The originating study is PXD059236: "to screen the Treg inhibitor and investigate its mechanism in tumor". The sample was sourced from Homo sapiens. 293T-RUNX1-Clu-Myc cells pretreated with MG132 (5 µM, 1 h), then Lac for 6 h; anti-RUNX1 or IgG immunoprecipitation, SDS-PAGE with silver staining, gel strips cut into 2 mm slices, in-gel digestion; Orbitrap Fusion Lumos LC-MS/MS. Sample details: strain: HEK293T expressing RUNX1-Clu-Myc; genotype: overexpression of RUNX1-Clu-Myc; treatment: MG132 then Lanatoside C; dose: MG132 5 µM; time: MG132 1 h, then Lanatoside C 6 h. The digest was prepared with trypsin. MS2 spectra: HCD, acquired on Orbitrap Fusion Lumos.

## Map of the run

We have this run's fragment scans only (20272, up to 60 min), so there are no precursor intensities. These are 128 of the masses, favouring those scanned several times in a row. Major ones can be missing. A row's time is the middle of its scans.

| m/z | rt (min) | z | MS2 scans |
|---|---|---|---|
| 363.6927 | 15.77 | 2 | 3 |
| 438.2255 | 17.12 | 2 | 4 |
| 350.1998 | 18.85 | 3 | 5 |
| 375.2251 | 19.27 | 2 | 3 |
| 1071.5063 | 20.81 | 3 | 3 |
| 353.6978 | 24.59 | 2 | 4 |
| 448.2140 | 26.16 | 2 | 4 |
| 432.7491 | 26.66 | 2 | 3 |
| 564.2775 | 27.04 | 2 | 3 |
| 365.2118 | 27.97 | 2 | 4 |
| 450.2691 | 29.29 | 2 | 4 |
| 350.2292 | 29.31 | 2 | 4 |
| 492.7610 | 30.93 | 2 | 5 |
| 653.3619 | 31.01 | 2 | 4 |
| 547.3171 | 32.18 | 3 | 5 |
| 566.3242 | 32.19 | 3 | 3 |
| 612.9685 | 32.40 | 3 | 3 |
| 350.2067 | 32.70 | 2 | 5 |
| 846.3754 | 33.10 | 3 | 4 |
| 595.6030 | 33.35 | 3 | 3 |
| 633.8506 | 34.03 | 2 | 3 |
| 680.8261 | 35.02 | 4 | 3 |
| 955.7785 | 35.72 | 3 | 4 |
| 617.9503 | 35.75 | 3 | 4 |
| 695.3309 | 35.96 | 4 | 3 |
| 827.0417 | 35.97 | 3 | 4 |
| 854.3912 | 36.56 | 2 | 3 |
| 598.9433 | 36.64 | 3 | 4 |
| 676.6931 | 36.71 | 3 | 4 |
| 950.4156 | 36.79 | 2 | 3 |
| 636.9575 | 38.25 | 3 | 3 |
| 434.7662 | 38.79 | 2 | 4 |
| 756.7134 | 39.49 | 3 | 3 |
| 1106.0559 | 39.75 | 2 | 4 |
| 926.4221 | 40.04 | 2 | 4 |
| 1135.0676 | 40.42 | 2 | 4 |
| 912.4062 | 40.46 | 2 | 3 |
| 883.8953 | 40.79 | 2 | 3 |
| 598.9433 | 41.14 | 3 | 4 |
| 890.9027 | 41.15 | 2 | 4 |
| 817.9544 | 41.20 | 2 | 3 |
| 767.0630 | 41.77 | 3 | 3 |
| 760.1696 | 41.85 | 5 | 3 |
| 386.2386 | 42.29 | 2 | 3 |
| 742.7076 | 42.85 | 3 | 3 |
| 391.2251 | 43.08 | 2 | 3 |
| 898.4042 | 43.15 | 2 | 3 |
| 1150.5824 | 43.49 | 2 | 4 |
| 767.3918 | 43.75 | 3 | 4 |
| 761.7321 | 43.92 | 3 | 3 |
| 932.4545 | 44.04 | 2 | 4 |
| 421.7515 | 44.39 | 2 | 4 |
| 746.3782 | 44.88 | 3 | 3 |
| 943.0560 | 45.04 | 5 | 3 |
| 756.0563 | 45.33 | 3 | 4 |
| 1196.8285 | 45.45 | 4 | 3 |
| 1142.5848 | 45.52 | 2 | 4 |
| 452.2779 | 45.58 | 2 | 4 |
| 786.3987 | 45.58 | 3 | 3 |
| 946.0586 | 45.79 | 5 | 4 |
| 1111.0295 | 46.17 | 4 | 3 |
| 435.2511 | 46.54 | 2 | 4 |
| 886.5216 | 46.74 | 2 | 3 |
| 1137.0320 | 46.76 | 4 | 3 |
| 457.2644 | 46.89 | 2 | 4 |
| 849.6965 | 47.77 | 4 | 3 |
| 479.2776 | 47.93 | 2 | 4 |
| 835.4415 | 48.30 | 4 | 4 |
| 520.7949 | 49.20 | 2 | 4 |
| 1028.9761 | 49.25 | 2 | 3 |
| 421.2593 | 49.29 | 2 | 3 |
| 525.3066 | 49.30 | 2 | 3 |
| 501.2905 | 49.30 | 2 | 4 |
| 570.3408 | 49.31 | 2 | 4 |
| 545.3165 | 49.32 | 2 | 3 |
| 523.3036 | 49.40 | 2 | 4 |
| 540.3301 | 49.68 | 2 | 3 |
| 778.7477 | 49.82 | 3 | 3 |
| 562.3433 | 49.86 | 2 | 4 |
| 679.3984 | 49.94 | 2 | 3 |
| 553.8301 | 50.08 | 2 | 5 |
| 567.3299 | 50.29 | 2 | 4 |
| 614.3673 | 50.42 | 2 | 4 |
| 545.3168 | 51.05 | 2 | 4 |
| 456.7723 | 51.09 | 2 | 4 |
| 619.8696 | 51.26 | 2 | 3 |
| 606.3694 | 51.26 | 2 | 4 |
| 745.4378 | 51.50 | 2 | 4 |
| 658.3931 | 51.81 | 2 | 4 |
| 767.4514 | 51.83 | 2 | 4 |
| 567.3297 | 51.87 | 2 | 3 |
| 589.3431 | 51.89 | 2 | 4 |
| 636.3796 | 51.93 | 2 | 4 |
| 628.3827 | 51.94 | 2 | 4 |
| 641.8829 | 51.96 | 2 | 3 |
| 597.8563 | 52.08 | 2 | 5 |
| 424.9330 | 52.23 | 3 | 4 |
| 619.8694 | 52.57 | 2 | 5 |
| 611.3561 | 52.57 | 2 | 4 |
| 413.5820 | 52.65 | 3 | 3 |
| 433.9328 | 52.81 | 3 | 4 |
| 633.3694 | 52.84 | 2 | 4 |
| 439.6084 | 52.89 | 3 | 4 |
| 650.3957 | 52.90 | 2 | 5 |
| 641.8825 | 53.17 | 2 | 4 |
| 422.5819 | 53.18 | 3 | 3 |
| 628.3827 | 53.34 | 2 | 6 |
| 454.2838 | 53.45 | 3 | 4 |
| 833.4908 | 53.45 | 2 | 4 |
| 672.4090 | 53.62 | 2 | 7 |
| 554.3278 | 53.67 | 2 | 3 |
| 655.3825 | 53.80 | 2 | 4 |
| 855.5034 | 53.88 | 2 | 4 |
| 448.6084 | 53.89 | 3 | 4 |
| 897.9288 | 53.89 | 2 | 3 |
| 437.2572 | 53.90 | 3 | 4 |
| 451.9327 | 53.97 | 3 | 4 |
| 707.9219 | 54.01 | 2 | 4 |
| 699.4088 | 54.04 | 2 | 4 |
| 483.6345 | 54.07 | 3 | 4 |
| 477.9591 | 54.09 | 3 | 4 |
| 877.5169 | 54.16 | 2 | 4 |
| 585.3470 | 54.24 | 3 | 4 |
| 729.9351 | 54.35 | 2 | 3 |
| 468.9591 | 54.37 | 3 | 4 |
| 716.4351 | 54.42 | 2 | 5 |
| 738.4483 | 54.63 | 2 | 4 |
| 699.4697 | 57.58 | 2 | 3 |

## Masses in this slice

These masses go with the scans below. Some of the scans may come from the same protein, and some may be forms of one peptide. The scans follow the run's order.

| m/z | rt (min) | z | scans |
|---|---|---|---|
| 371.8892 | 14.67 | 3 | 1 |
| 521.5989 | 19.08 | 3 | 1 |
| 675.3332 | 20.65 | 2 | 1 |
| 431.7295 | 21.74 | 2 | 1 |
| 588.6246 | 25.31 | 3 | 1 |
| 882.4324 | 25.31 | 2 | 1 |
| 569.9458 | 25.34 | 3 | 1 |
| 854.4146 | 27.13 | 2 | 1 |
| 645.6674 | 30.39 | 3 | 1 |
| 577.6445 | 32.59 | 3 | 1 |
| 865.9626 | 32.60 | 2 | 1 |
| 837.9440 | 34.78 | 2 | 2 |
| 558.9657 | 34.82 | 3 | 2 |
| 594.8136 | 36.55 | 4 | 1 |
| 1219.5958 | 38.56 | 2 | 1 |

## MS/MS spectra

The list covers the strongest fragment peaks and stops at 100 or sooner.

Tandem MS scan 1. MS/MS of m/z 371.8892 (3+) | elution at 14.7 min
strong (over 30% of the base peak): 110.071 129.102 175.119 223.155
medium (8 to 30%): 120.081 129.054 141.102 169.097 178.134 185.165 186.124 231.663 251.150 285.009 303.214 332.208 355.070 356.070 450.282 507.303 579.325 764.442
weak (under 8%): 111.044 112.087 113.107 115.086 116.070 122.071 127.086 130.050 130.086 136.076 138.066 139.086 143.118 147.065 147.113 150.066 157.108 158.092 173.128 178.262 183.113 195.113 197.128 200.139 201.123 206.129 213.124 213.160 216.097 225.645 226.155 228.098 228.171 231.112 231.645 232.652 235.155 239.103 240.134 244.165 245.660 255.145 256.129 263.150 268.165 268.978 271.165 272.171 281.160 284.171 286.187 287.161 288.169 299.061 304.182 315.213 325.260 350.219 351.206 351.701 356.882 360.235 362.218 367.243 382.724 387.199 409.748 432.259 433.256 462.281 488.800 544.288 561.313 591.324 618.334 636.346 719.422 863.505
Ions assigned: 175.119: y_1+ | 303.214: y_2+ | 450.282: y_3+ | 225.645: y_3++ | 579.325: y_4+ | 764.442: y_5+ | 382.724: y_5++ | 863.505: y_6+ | 432.259: y_6++ | 488.800: y_7++ | 251.150: b_2+ | 350.219: b_3+ | 157.108: y_1-H2O+ | 158.092: y_1-NH3+ | 286.187: y_2-NH3+ | 433.256: y_3-NH3+ | 561.313: y_4-H2O+ | 281.160: y_4-H2O++ | 332.208: b_3-H2O+ | 223.155: a_2+ | 185.165: int. IV-CO | 213.160: int. IV | 110.071: imm. H | 112.087: imm. R-NH3 | 120.081: imm. F
Potential peptides:
1) HIVK[+57.0215]EFKR 0.70
From: Stress-70 protein, mitochondrial (HSPA9, P38646), if the peptide is right

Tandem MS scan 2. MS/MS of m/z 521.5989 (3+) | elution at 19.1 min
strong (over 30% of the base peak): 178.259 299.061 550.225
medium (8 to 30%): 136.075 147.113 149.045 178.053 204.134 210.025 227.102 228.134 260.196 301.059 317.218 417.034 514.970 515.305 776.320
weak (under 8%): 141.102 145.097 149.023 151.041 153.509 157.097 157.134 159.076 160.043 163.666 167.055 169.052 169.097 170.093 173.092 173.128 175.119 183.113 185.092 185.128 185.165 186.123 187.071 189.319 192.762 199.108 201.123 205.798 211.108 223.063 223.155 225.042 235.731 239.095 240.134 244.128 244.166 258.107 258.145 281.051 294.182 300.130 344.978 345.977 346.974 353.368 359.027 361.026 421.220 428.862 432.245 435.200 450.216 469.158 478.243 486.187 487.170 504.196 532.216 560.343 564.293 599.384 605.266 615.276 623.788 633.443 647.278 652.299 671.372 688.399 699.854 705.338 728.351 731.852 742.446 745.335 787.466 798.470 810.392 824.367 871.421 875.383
Ions assigned: 204.134: y_1+ | 317.218: y_2+ | 432.245: y_3+ | 560.343: y_4+ | 688.399: y_5+ | 787.466: y_6+ | 435.200: b_3+ | 550.225: b_4+ | 647.278: b_5+ | 776.320: b_6+ | 875.383: b_7+ | 623.788: b_10++ | 186.123: y_1-H2O+ | 671.372: y_5-NH3+ | 532.216: b_4-H2O+ | 615.276: b_10-NH3++ | 136.075: imm. Y
Potential peptides:
1) RYDDPEVQKDIK[+57.0215] 0.70
From: Stress-70 protein, mitochondrial (HSPA9, P38646), if the peptide is right

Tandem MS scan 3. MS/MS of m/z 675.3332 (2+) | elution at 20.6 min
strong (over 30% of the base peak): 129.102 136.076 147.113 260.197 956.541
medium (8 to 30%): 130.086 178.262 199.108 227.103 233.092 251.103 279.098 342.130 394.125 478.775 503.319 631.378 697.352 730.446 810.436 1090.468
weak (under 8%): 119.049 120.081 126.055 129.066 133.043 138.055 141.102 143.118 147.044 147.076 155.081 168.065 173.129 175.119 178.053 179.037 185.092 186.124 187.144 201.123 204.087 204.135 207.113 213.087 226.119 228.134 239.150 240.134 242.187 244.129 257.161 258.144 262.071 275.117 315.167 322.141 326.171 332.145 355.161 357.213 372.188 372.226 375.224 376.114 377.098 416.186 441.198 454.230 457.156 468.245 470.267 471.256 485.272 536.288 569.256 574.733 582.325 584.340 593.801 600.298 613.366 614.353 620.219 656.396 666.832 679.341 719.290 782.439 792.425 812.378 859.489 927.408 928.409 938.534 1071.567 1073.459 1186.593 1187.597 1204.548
Ions assigned: 147.113: y_1+ | 260.197: y_2+ | 375.224: y_3+ | 503.319: y_4+ | 631.378: y_5+ | 730.446: y_6+ | 859.489: y_7+ | 956.541: y_8+ | 478.775: y_8++ | 1071.567: y_9+ | 536.288: y_9++ | 1186.593: y_10+ | 593.801: y_10++ | 279.098: b_2+ | 394.125: b_3+ | 620.219: b_5+ | 719.290: b_6+ | 1090.468: b_9+ | 129.102: y_1-H2O+ | 130.086: y_1-NH3+ | 242.187: y_2-H2O+ | 357.213: y_3-H2O+ | 613.366: y_5-H2O+ | 614.353: y_5-NH3+ | 938.534: y_8-H2O+ | 376.114: b_3-H2O+ | 251.103: a_2+ | 185.092: int. DP-CO | 199.108: int. PE-CO | 213.087: int. DP | 227.103: int. PE | 228.134: int. VQ | 244.129: int. KD | 257.161: int. QK | 326.171: int. PEV | 342.130: int. DPE | 372.188: int. QKD | 441.198: int. DPEV | 454.230: int. PEVQ | 457.156: int. DDPE | 471.256: int. VQKD | 485.272: int. EVQK | 582.325: int. PEVQK | 697.352: int. PEVQKD | 136.076: imm. Y | 1187.597: y_10+ isotope
Potential peptides:
1) YDDPEVQKDIK 0.99
From: Stress-70 protein, mitochondrial (HSPA9, P38646)

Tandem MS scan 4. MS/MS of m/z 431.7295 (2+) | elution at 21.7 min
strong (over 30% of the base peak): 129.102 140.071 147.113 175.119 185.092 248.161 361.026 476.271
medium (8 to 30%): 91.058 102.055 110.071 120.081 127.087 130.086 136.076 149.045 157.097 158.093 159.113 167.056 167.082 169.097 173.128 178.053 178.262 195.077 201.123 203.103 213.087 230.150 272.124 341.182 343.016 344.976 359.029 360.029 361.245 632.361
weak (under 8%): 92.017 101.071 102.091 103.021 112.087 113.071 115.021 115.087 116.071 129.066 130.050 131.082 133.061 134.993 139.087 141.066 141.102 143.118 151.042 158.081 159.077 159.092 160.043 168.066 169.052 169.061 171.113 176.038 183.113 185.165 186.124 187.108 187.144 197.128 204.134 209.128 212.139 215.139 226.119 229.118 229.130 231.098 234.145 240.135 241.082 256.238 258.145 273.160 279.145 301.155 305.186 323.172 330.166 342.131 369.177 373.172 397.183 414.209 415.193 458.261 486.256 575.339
Ions assigned: 147.113: y_1+ | 248.161: y_2+ | 361.245: y_3+ | 476.271: y_4+ | 575.339: y_5+ | 632.361: y_6+ | 231.098: b_2+ | 129.102: y_1-H2O+ | 130.086: y_1-NH3+ | 230.150: y_2-H2O+ | 458.261: y_4-H2O+ | 213.087: b_2-H2O+ | 369.177: b_4-H2O+ | 102.055: a_1+ | 203.103: a_2+ | 240.135: int. TGV-H2O | 258.145: int. TGV | 272.124: int. GVD | 330.166: int. DLT | 373.172: int. TGVD
Potential peptides:
1) ETGVDLTK 0.99
From: Stress-70 protein, mitochondrial (HSPA9, P38646)

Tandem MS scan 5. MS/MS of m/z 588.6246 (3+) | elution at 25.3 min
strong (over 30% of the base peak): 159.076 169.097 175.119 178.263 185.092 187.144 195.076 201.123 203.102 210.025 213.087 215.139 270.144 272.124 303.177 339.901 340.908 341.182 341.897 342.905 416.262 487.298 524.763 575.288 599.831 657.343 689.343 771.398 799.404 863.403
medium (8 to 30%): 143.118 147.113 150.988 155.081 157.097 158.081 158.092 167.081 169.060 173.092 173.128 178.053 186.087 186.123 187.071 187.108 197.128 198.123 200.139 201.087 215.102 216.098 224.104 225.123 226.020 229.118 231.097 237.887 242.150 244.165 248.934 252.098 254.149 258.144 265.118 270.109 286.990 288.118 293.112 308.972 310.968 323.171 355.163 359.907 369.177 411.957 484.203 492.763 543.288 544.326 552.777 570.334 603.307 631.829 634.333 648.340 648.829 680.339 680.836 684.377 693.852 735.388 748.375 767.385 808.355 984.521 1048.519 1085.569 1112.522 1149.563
Relative to scan 4, this peptide measures about 901.41 Da heavier. Shared peaks include scan 4's b_2+. Shifted by that mass: scan 4's y_1+ to 1048.519 (y_8+ here), y_2+ to 1149.563 (y_9+ here).
Ions assigned: 175.119: y_1+ | 303.177: y_2+ | 416.262: y_3+ | 487.298: y_4+ | 634.333: y_5+ | 748.375: y_6+ | 863.403: y_7+ | 1048.519: y_8+ | 524.763: y_8++ | 1149.563: y_9+ | 575.288: y_9++ | 631.829: y_10++ | 689.343: y_11++ | 767.385: y_13++ | 231.097: b_2+ | 288.118: b_3+ | 158.092: y_1-NH3+ | 570.334: y_5-CH4SO+ | 684.377: y_6-CH4SO+ | 799.404: y_7-CH4SO+ | 984.521: y_8-CH4SO+ | 492.763: y_8-CH4SO++ | 1085.569: y_9-CH4SO+ | 543.288: y_9-CH4SO++ | 599.831: y_10-CH4SO++ | 657.343: y_11-CH4SO++ | 680.339: y_11-H2O++ | 680.836: y_11-NH3++ | 735.388: y_13-CH4SO++ | 213.087: b_2-H2O+ | 270.109: b_3-H2O+ | 369.177: b_4-H2O+ | 484.203: b_5-H2O+ | 1112.522: b_10-H2O+ | 203.102: a_2+ | 258.144: int. TGV | 272.124: int. GVD
Potential peptides:
1) ETGVDLTK[+57.0215]DNM[+15.9949]ALQR 0.90
From: Stress-70 protein, mitochondrial (HSPA9, P38646)

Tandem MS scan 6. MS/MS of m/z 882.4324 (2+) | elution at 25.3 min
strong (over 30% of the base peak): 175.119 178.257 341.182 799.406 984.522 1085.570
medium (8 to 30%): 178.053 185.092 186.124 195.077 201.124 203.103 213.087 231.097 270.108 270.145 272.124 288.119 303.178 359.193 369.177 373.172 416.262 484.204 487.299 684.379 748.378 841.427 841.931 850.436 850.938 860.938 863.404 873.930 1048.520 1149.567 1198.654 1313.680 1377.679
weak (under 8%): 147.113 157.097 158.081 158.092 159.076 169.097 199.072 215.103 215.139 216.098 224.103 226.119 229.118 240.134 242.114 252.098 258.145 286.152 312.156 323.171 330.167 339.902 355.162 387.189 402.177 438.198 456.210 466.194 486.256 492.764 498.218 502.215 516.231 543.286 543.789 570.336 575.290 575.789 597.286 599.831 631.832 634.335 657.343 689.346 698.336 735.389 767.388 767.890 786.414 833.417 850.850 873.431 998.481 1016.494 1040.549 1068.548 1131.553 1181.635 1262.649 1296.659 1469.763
Same neutral mass as scan 5, at another charge and at about the same time. Recurring here: that scan's y_6+, y_7+, y_8+, y_9+, y_9++, y_10++, y_11++ and y_13++.
Ions assigned: 175.119: y_1+ | 303.178: y_2+ | 416.262: y_3+ | 487.299: y_4+ | 634.335: y_5+ | 748.378: y_6+ | 863.404: y_7+ | 1048.520: y_8+ | 1149.567: y_9+ | 575.290: y_9++ | 1262.649: y_10+ | 631.832: y_10++ | 1377.679: y_11+ | 689.346: y_11++ | 767.388: y_13++ | 231.097: b_2+ | 288.119: b_3+ | 387.189: b_4+ | 502.215: b_5+ | 1016.494: b_9+ | 158.092: y_1-NH3+ | 286.152: y_2-NH3+ | 570.336: y_5-CH4SO+ | 684.379: y_6-CH4SO+ | 799.406: y_7-CH4SO+ | 984.522: y_8-CH4SO+ | 1085.570: y_9-CH4SO+ | 1131.553: y_9-H2O+ | 543.286: y_9-CH4SO++ | 1198.654: y_10-CH4SO+ | 599.831: y_10-CH4SO++ | 1313.680: y_11-CH4SO+ | 657.343: y_11-CH4SO++ | 1469.763: y_13-CH4SO+ | 735.389: y_13-CH4SO++ | 213.087: b_2-H2O+ | 270.108: b_3-H2O+ | 369.177: b_4-H2O+ | 484.204: b_5-H2O+ | 597.286: b_6-H2O+ | 698.336: b_7-H2O+ | 998.481: b_9-H2O+ | 203.103: a_2+ | 359.193: a_4+ | 850.436: parent-CH4SO++ | 873.431: parent-H2O++ | 240.134: int. TGV-H2O | 258.145: int. TGV | 272.124: int. GVD | 312.156: int. DLT-H2O | 330.167: int. DLT | 373.172: int. TGVD | 543.789: y_9-CH4SO++ isotope | 575.789: y_9++ isotope | 767.890: y_13++ isotope | 850.938: parent-CH4SO++ isotope
Potential peptides:
1) ETGVDLTK[+57.0215]DNM[+15.9949]ALQR 0.90
From: Stress-70 protein, mitochondrial (HSPA9, P38646)

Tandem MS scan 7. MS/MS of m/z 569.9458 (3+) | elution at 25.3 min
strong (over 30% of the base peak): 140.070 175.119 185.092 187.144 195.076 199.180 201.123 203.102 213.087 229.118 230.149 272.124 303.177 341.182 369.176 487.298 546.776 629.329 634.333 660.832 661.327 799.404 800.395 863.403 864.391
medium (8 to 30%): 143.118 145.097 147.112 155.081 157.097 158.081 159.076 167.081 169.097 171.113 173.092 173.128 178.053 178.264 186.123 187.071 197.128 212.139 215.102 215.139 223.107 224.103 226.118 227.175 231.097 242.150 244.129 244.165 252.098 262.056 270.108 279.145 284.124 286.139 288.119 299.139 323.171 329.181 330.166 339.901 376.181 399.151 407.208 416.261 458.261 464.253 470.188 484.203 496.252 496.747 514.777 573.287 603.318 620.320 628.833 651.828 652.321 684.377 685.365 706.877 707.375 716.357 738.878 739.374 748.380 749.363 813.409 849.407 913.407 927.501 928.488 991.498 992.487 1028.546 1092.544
Ions assigned: 175.119: y_1+ | 303.177: y_2+ | 416.261: y_3+ | 487.298: y_4+ | 634.333: y_5+ | 748.380: y_6+ | 863.403: y_7+ | 991.498: y_8+ | 496.252: y_8++ | 1092.544: y_9+ | 546.776: y_9++ | 603.318: y_10++ | 660.832: y_11++ | 738.878: y_13++ | 231.097: b_2+ | 288.119: b_3+ | 684.377: y_6-CH4SO+ | 799.404: y_7-CH4SO+ | 927.501: y_8-CH4SO+ | 464.253: y_8-CH4SO++ | 1028.546: y_9-CH4SO+ | 514.777: y_9-CH4SO++ | 628.833: y_11-CH4SO++ | 651.828: y_11-H2O++ | 652.321: y_11-NH3++ | 706.877: y_13-CH4SO++ | 213.087: b_2-H2O+ | 270.108: b_3-H2O+ | 369.176: b_4-H2O+ | 484.203: b_5-H2O+ | 203.102: a_2+ | 272.124: int. GVD | 330.166: int. DLT | 458.261: int. DLTK | 629.329: y_11-CH4SO++ isotope | 707.375: y_13-CH4SO++ isotope | 739.374: y_13++ isotope
Potential peptides:
1) ETGVDLTKDNM[+15.9949]ALQR selected as M+1 0.40
2) ETGVDLTKDN[+0.9840]M[+15.9949]ALQR 0.05
Deamidation and a 13C precursor both add about 1 Da.
From: Stress-70 protein, mitochondrial (HSPA9, P38646), if the peptide is right

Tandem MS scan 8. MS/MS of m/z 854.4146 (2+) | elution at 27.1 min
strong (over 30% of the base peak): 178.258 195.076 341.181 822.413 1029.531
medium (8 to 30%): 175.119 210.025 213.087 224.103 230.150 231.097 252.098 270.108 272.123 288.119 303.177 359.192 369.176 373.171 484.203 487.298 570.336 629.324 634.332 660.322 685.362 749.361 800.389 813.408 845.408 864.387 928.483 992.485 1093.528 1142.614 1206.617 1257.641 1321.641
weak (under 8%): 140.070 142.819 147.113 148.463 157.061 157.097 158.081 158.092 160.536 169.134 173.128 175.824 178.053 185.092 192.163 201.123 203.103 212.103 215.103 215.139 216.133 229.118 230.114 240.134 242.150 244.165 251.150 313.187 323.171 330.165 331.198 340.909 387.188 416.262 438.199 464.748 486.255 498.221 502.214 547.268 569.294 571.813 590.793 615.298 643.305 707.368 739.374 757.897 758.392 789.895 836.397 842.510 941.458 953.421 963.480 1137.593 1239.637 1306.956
Against scan 6, the neutral mass is about 56.04 Da lighter. The peaks in common include that scan's b_3+, b_4+, b_5+, y_1+, y_2+, y_3+, y_4+ and y_5+. Moved by the same mass, divided by the ion's charge: that scan's y_8+ to 992.485, y_9+ to 1093.528, y_9++ to 547.268, y_10+ to 1206.617, y_11+ to 1321.641.
Ions assigned: 175.119: y_1+ | 303.177: y_2+ | 416.262: y_3+ | 487.298: y_4+ | 634.332: y_5+ | 749.361: y_6+ | 864.387: y_7+ | 992.485: y_8+ | 1093.528: y_9+ | 547.268: y_9++ | 1206.617: y_10+ | 1321.641: y_11+ | 739.374: y_13++ | 789.895: y_14++ | 231.097: b_2+ | 288.119: b_3+ | 387.188: b_4+ | 502.214: b_5+ | 615.298: b_6+ | 158.092: y_1-NH3+ | 570.336: y_5-CH4SO+ | 685.362: y_6-CH4SO+ | 800.389: y_7-CH4SO+ | 928.483: y_8-CH4SO+ | 1029.531: y_9-CH4SO+ | 1142.614: y_10-CH4SO+ | 1257.641: y_11-CH4SO+ | 707.368: y_13-CH4SO++ | 757.897: y_14-CH4SO++ | 213.087: b_2-H2O+ | 270.108: b_3-H2O+ | 369.176: b_4-H2O+ | 484.203: b_5-H2O+ | 941.458: b_9-H2O+ | 203.103: a_2+ | 359.192: a_4+ | 822.413: parent-CH4SO++ | 845.408: parent-H2O++ | 272.123: int. GVD | 313.187: int. ALQ | 330.165: int. DLT | 373.171: int. TGVD | 758.392: y_14-CH4SO++ isotope
Potential peptides:
1) ETGVDLTKDN[+0.9840]M[+15.9949]ALQR 0.99
From: Stress-70 protein, mitochondrial (HSPA9, P38646)

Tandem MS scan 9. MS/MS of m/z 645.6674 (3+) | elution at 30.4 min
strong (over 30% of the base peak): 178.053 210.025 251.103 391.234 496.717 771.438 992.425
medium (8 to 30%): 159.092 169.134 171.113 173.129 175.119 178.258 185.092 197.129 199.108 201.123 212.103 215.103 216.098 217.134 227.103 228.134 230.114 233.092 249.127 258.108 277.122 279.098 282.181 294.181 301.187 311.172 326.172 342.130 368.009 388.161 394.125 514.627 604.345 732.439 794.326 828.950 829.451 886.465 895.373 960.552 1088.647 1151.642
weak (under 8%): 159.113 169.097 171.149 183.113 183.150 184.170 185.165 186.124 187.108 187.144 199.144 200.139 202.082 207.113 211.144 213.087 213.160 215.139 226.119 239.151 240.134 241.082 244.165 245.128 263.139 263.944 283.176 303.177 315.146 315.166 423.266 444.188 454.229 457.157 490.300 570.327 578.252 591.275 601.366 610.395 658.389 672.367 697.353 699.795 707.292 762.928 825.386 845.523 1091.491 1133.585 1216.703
Compared with scan 3, this peptide measures about 585.33 Da heavier. The peaks in common include that scan's b_2+ and b_3+. Shifted by that mass: scan 3's y_1+ to 732.439 (y_6+ here), y_2+ to 845.523 (y_7+ here), y_3+ to 960.552 (y_8+ here), y_4+ to 1088.647 (y_9+ here), y_5+ to 1216.703 (y_10+ here).
Ions assigned: 294.181: y_2+ | 391.234: y_3+ | 490.300: y_4+ | 604.345: y_5+ | 732.439: y_6+ | 845.523: y_7+ | 423.266: y_7++ | 960.552: y_8+ | 1088.647: y_9+ | 1216.703: y_10+ | 658.389: y_11++ | 771.438: y_13++ | 514.627: y_13+++ | 828.950: y_14++ | 886.465: y_15++ | 279.098: b_2+ | 394.125: b_3+ | 762.928: y_13-NH3++ | 251.103: a_2+ | 311.172: int. NVP | 326.172: int. PEV | 342.130: int. DPE | 454.229: int. PEVQ | 457.157: int. DDPE | 697.353: int. PEVQKD | 829.451: y_14++ isotope
Potential peptides:
1) YDDPEVQKDIKNVPFK 0.99
From: Stress-70 protein, mitochondrial (HSPA9, P38646)

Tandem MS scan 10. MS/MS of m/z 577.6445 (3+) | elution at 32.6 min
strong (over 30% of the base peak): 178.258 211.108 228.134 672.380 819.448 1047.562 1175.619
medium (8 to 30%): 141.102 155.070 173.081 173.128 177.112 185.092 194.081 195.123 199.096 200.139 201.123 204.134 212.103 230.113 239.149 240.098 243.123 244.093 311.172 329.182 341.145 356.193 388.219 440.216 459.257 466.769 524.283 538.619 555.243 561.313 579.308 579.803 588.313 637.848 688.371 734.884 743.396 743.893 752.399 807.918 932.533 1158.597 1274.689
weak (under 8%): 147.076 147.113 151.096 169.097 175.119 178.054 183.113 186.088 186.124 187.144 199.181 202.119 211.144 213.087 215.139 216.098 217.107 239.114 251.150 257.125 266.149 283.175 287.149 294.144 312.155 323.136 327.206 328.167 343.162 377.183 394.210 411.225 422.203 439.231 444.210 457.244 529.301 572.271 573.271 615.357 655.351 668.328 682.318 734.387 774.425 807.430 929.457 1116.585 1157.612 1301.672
Ions assigned: none
Potential peptides: unidentified

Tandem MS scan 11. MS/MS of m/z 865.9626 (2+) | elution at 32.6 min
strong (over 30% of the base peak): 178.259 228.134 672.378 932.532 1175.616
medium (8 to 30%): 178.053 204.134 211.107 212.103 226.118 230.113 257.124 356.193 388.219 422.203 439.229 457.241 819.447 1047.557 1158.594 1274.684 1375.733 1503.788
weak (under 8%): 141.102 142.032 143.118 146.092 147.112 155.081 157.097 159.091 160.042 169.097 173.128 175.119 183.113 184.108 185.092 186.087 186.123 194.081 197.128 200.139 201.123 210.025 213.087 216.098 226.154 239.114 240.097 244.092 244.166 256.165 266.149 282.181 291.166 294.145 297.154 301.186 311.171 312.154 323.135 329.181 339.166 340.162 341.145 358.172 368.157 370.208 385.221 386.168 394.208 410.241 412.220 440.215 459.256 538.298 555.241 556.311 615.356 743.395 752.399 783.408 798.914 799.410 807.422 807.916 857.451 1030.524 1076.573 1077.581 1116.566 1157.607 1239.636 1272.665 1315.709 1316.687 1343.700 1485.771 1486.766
Ions assigned: none
Potential peptides: unassigned

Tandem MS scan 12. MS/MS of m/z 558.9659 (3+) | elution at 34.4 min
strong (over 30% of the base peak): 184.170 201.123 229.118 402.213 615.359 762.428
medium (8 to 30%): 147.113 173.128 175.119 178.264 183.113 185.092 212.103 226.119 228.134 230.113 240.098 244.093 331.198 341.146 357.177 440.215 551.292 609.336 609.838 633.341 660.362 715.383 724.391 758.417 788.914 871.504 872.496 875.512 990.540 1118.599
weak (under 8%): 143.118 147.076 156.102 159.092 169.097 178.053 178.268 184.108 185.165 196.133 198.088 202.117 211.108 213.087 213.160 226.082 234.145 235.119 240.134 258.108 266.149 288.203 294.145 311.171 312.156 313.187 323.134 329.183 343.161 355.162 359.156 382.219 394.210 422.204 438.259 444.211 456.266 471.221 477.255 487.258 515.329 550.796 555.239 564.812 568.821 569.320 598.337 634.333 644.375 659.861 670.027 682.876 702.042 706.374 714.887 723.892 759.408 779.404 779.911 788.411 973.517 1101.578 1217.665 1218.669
Ions assigned: 147.113: y_1+ | 234.145: y_2+ | 331.198: y_3+ | 615.359: y_6+ | 762.428: y_7+ | 875.512: y_8+ | 438.259: y_8++ | 990.540: y_9+ | 1118.599: y_10+ | 1217.665: y_11+ | 609.336: y_11++ | 659.861: y_12++ | 723.892: y_13++ | 788.411: y_14++ | 229.118: b_2+ | 357.177: b_3+ | 313.187: y_3-H2O+ | 598.337: y_6-NH3+ | 973.517: y_9-NH3+ | 487.258: y_9-NH3++ | 1101.578: y_10-NH3+ | 550.796: y_10-H2O++ | 551.292: y_10-NH3++ | 714.887: y_13-H2O++ | 715.383: y_13-NH3++ | 779.404: y_14-H2O++ | 211.108: b_2-H2O+ | 440.215: b_4-H2O+ | 201.123: a_2+ | 329.183: a_3+ | 169.097: int. AP | 185.092: int. PS | 202.117: int. QT-CO | 212.103: int. QT-H2O | 228.134: int. VQ | 230.113: int. QT | 244.093: int. QD | 258.108: int. Q[+0.9840]Q | 341.146: int. Q[+0.9840]QT-H2O | 343.161: int. VQD | 359.156: int. Q[+0.9840]QT | 382.219: int. GRAP | 444.211: int. TVQD | 660.362: y_12++ isotope | 724.391: y_13++ isotope | 779.911: y_14-H2O++ isotope | 788.914: y_14++ isotope | 1218.669: y_11+ isotope
Potential peptides:
1) VQ[+0.9840]QTVQDLFGRAPSK 0.75
2) VQQ[+0.9840]TVQDLFGRAPSK 0.20
The peaks do not settle the modification site.
From: Stress-70 protein, mitochondrial (HSPA9, P38646)

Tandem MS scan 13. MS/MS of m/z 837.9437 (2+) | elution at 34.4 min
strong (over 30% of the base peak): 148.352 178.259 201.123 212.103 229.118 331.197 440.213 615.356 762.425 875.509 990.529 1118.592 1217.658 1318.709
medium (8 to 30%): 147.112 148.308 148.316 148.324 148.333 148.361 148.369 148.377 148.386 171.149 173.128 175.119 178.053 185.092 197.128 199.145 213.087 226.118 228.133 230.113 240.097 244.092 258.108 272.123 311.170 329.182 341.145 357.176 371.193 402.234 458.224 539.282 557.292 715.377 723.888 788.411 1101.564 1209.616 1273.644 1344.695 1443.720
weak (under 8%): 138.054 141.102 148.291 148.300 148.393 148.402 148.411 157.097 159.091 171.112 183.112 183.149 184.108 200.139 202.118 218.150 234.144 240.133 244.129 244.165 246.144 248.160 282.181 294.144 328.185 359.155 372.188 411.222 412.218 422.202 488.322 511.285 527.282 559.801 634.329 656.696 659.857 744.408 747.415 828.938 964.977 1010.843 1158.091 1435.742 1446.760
Ions assigned: 147.112: y_1+ | 234.144: y_2+ | 331.197: y_3+ | 402.234: y_4+ | 615.356: y_6+ | 762.425: y_7+ | 875.509: y_8+ | 990.529: y_9+ | 1118.592: y_10+ | 559.801: y_10++ | 1217.658: y_11+ | 1318.709: y_12+ | 659.857: y_12++ | 1446.760: y_13+ | 723.888: y_13++ | 788.411: y_14++ | 229.118: b_2+ | 357.176: b_3+ | 458.224: b_4+ | 557.292: b_5+ | 1273.644: b_11+ | 1344.695: b_12+ | 744.408: y_7-H2O+ | 1101.564: y_10-NH3+ | 715.377: y_13-NH3++ | 440.213: b_4-H2O+ | 539.282: b_5-H2O+ | 201.123: a_2+ | 329.182: a_3+ | 828.938: parent-H2O++ | 157.097: int. PS-CO | 185.092: int. PS | 200.139: int. VQ-CO | 202.118: int. QT-CO | 212.103: int. QT-H2O | 228.133: int. VQ | 230.113: int. QT | 244.092: int. QD | 258.108: int. Q[+0.9840]Q | 341.145: int. Q[+0.9840]QT-H2O | 359.155: int. Q[+0.9840]QT
Potential peptides:
1) VQ[+0.9840]QTVQDLFGRAPSK 0.99
From: Stress-70 protein, mitochondrial (HSPA9, P38646)

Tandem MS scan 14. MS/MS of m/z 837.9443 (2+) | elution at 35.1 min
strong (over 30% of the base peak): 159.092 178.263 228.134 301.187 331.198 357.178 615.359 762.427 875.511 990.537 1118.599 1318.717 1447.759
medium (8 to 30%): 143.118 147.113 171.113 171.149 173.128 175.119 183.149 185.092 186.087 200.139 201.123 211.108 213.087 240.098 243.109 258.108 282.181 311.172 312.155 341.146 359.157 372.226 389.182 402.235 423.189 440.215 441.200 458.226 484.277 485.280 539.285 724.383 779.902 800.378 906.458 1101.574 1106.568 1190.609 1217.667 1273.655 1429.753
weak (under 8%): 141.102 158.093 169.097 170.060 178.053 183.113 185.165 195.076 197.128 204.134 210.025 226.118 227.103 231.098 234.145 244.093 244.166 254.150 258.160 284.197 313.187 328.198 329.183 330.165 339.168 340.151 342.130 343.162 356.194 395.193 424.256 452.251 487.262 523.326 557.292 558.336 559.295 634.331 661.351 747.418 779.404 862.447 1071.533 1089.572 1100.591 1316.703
Same precursor as scan 13. A modification may sit on another residue here, which would move the fragments between the two sites. The peaks in common include scan 13's y_4+, y_6+, y_7+, y_8+, y_9+, y_10+, y_11+ and y_12+.
Ions assigned: 147.113: y_1+ | 234.145: y_2+ | 331.198: y_3+ | 402.235: y_4+ | 558.336: y_5+ | 615.359: y_6+ | 762.427: y_7+ | 875.511: y_8+ | 990.537: y_9+ | 1118.599: y_10+ | 1217.667: y_11+ | 1318.717: y_12+ | 1447.759: y_13+ | 724.383: y_13++ | 228.134: b_2+ | 357.178: b_3+ | 458.226: b_4+ | 557.292: b_5+ | 800.378: b_7+ | 1273.655: b_11+ | 313.187: y_3-H2O+ | 487.262: y_9-NH3++ | 1100.591: y_10-H2O+ | 1101.574: y_10-NH3+ | 1429.753: y_13-H2O+ | 779.404: y_14-H2O++ | 779.902: y_14-NH3++ | 211.108: b_2-NH3+ | 339.168: b_3-H2O+ | 340.151: b_3-NH3+ | 440.215: b_4-H2O+ | 441.200: b_4-NH3+ | 539.285: b_5-H2O+ | 200.139: a_2+ | 329.183: a_3+ | 141.102: int. AP-CO | 169.097: int. AP | 173.128: int. TV-CO | 183.113: int. TV-H2O | 185.092: int. PS | 201.123: int. TV | 213.087: int. Q[+0.9840]T-H2O | 231.098: int. Q[+0.9840]T | 244.093: int. QD | 258.108: int. QQ[+0.9840] | 312.155: int. Q[+0.9840]TV-H2O | 330.165: int. Q[+0.9840]TV | 341.146: int. QQ[+0.9840]T-H2O | 343.162: int. VQD | 359.157: int. QQ[+0.9840]T
Potential peptides:
1) VQQ[+0.9840]TVQDLFGRAPSK 0.99
From: Stress-70 protein, mitochondrial (HSPA9, P38646)

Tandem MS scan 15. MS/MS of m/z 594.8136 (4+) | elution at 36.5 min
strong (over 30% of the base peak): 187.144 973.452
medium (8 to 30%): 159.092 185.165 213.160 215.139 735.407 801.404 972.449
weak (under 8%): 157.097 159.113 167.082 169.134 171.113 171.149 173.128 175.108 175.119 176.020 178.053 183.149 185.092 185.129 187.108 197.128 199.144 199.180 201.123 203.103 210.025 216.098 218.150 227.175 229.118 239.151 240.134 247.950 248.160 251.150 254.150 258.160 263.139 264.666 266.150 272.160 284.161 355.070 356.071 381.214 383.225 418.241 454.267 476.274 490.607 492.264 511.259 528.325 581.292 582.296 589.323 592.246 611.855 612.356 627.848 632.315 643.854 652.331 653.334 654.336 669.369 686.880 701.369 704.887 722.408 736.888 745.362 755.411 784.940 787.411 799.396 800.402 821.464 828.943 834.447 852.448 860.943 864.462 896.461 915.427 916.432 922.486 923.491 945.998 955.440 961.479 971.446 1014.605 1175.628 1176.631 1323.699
Ions assigned: 175.119: y_1+ | 528.325: y_4+ | 264.666: y_4++ | 643.854: y_11++ | 701.369: y_12++ | 736.888: y_13++ | 787.411: y_14++ | 860.943: y_15++ | 896.461: y_16++ | 945.998: y_17++ | 203.103: b_2+ | 611.855: y_11-CH4SO++ | 669.369: y_12-CH4SO++ | 704.887: y_13-CH4SO++ | 755.411: y_14-CH4SO++ | 828.943: y_15-CH4SO++ | 864.462: y_16-CH4SO++ | 185.092: b_2-H2O+ | 175.108: a_2+ | 272.160: a_3+ | 612.356: y_11-CH4SO++ isotope
Potential peptides:
1) TTPSVVAFTADGERLVGM[+15.9949]PAK[+57.0215]R 0.40
From: Stress-70 protein, mitochondrial (HSPA9, P38646), if the peptide is right

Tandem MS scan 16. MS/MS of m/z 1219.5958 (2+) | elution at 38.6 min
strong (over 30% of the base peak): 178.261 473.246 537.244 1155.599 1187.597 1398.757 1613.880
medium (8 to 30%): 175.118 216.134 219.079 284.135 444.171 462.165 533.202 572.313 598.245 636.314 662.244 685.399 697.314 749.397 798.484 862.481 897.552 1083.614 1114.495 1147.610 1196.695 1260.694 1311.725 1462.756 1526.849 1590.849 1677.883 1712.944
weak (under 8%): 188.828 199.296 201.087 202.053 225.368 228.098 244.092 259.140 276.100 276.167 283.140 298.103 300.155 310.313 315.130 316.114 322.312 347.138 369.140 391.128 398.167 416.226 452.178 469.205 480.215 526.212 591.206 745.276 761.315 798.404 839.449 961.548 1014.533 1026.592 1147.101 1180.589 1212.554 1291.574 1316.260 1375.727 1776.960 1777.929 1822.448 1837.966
Ions assigned: 175.118: y_1+ | 276.167: y_2+ | 537.244: y_5+ | 636.314: y_6+ | 749.397: y_7+ | 862.481: y_8+ | 961.548: y_9+ | 1147.610: y_11+ | 1260.694: y_12+ | 1375.727: y_13+ | 1462.756: y_14+ | 1590.849: y_15+ | 1677.883: y_16+ | 839.449: y_16++ | 1776.960: y_17+ | 219.079: b_2+ | 347.138: b_3+ | 462.165: b_4+ | 533.202: b_5+ | 662.244: b_6+ | 761.315: b_7+ | 1291.574: b_12+ | 259.140: y_2-NH3+ | 416.226: y_4-CH4SO+ | 473.246: y_5-CH4SO+ | 572.313: y_6-CH4SO+ | 685.399: y_7-CH4SO+ | 798.484: y_8-CH4SO+ | 897.552: y_9-CH4SO+ | 1026.592: y_10-CH4SO+ | 1083.614: y_11-CH4SO+ | 1196.695: y_12-CH4SO+ | 1311.725: y_13-CH4SO+ | 1398.757: y_14-CH4SO+ | 1526.849: y_15-CH4SO+ | 1613.880: y_16-CH4SO+ | 1712.944: y_17-CH4SO+ | 283.140: b_3-CH4SO+ | 398.167: b_4-CH4SO+ | 469.205: b_5-CH4SO+ | 598.245: b_6-CH4SO+ | 697.314: b_7-CH4SO+ | 1114.495: b_11-CH4SO+ | 1187.597: parent-CH4SO++ | 298.103: int. DAE-H2O | 300.155: int. AEV | 315.130: int. QDA | 316.114: int. DAE | 391.128: int. M[+15.9949]QD | 444.171: int. QDAE
Potential peptides:
1) AM[+15.9949]QDAEVSKSDIGEVILVGGM[+15.9949]TR 0.99
From: Stress-70 protein, mitochondrial (HSPA9, P38646)

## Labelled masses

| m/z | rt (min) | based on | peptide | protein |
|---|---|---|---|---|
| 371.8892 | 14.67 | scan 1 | HIVK[+57.0215]EFKR (uncertain) | HSPA9, if the peptide is right |
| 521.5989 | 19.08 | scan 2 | RYDDPEVQKDIK[+57.0215] (uncertain) | HSPA9, if the peptide is right |
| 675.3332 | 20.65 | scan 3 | YDDPEVQKDIK | HSPA9 |
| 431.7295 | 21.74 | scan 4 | ETGVDLTK | HSPA9 |
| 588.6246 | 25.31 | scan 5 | ETGVDLTK[+57.0215]DNM[+15.9949]ALQR | HSPA9 |
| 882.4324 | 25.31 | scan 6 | ETGVDLTK[+57.0215]DNM[+15.9949]ALQR | HSPA9 |
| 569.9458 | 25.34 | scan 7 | ETGVDLTKDNM[+15.9949]ALQR selected as M+1 (only a guess) | HSPA9, if the peptide is right |
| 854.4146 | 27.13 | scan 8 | ETGVDLTKDN[+0.9840]M[+15.9949]ALQR | HSPA9 |
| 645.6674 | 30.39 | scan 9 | YDDPEVQKDIKNVPFK | HSPA9 |
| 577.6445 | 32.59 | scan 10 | unknown | - |
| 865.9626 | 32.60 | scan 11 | unknown | - |
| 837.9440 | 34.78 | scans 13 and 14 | VQQ[+0.9840]TVQDLFGRAPSK | HSPA9 |
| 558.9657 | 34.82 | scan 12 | VQ[+0.9840]QTVQDLFGRAPSK (site uncertain) | HSPA9 |
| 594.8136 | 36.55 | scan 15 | TTPSVVAFTADGERLVGM[+15.9949]PAK[+57.0215]R (only a guess) | HSPA9, if the peptide is right |
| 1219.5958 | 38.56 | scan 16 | AM[+15.9949]QDAEVSKSDIGEVILVGGM[+15.9949]TR | HSPA9 |

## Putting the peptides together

- Scans 3, 4, 5, 6, 8, 9, 12, 13, 14 and 16: 6 peptides of Stress-70 protein, mitochondrial (HSPA9, P38646). These scans cover residues 128-143, 293-307, 369-391 and 395-409 of its 679 residues. Scans 1, 2, 7 and 15 may belong here too.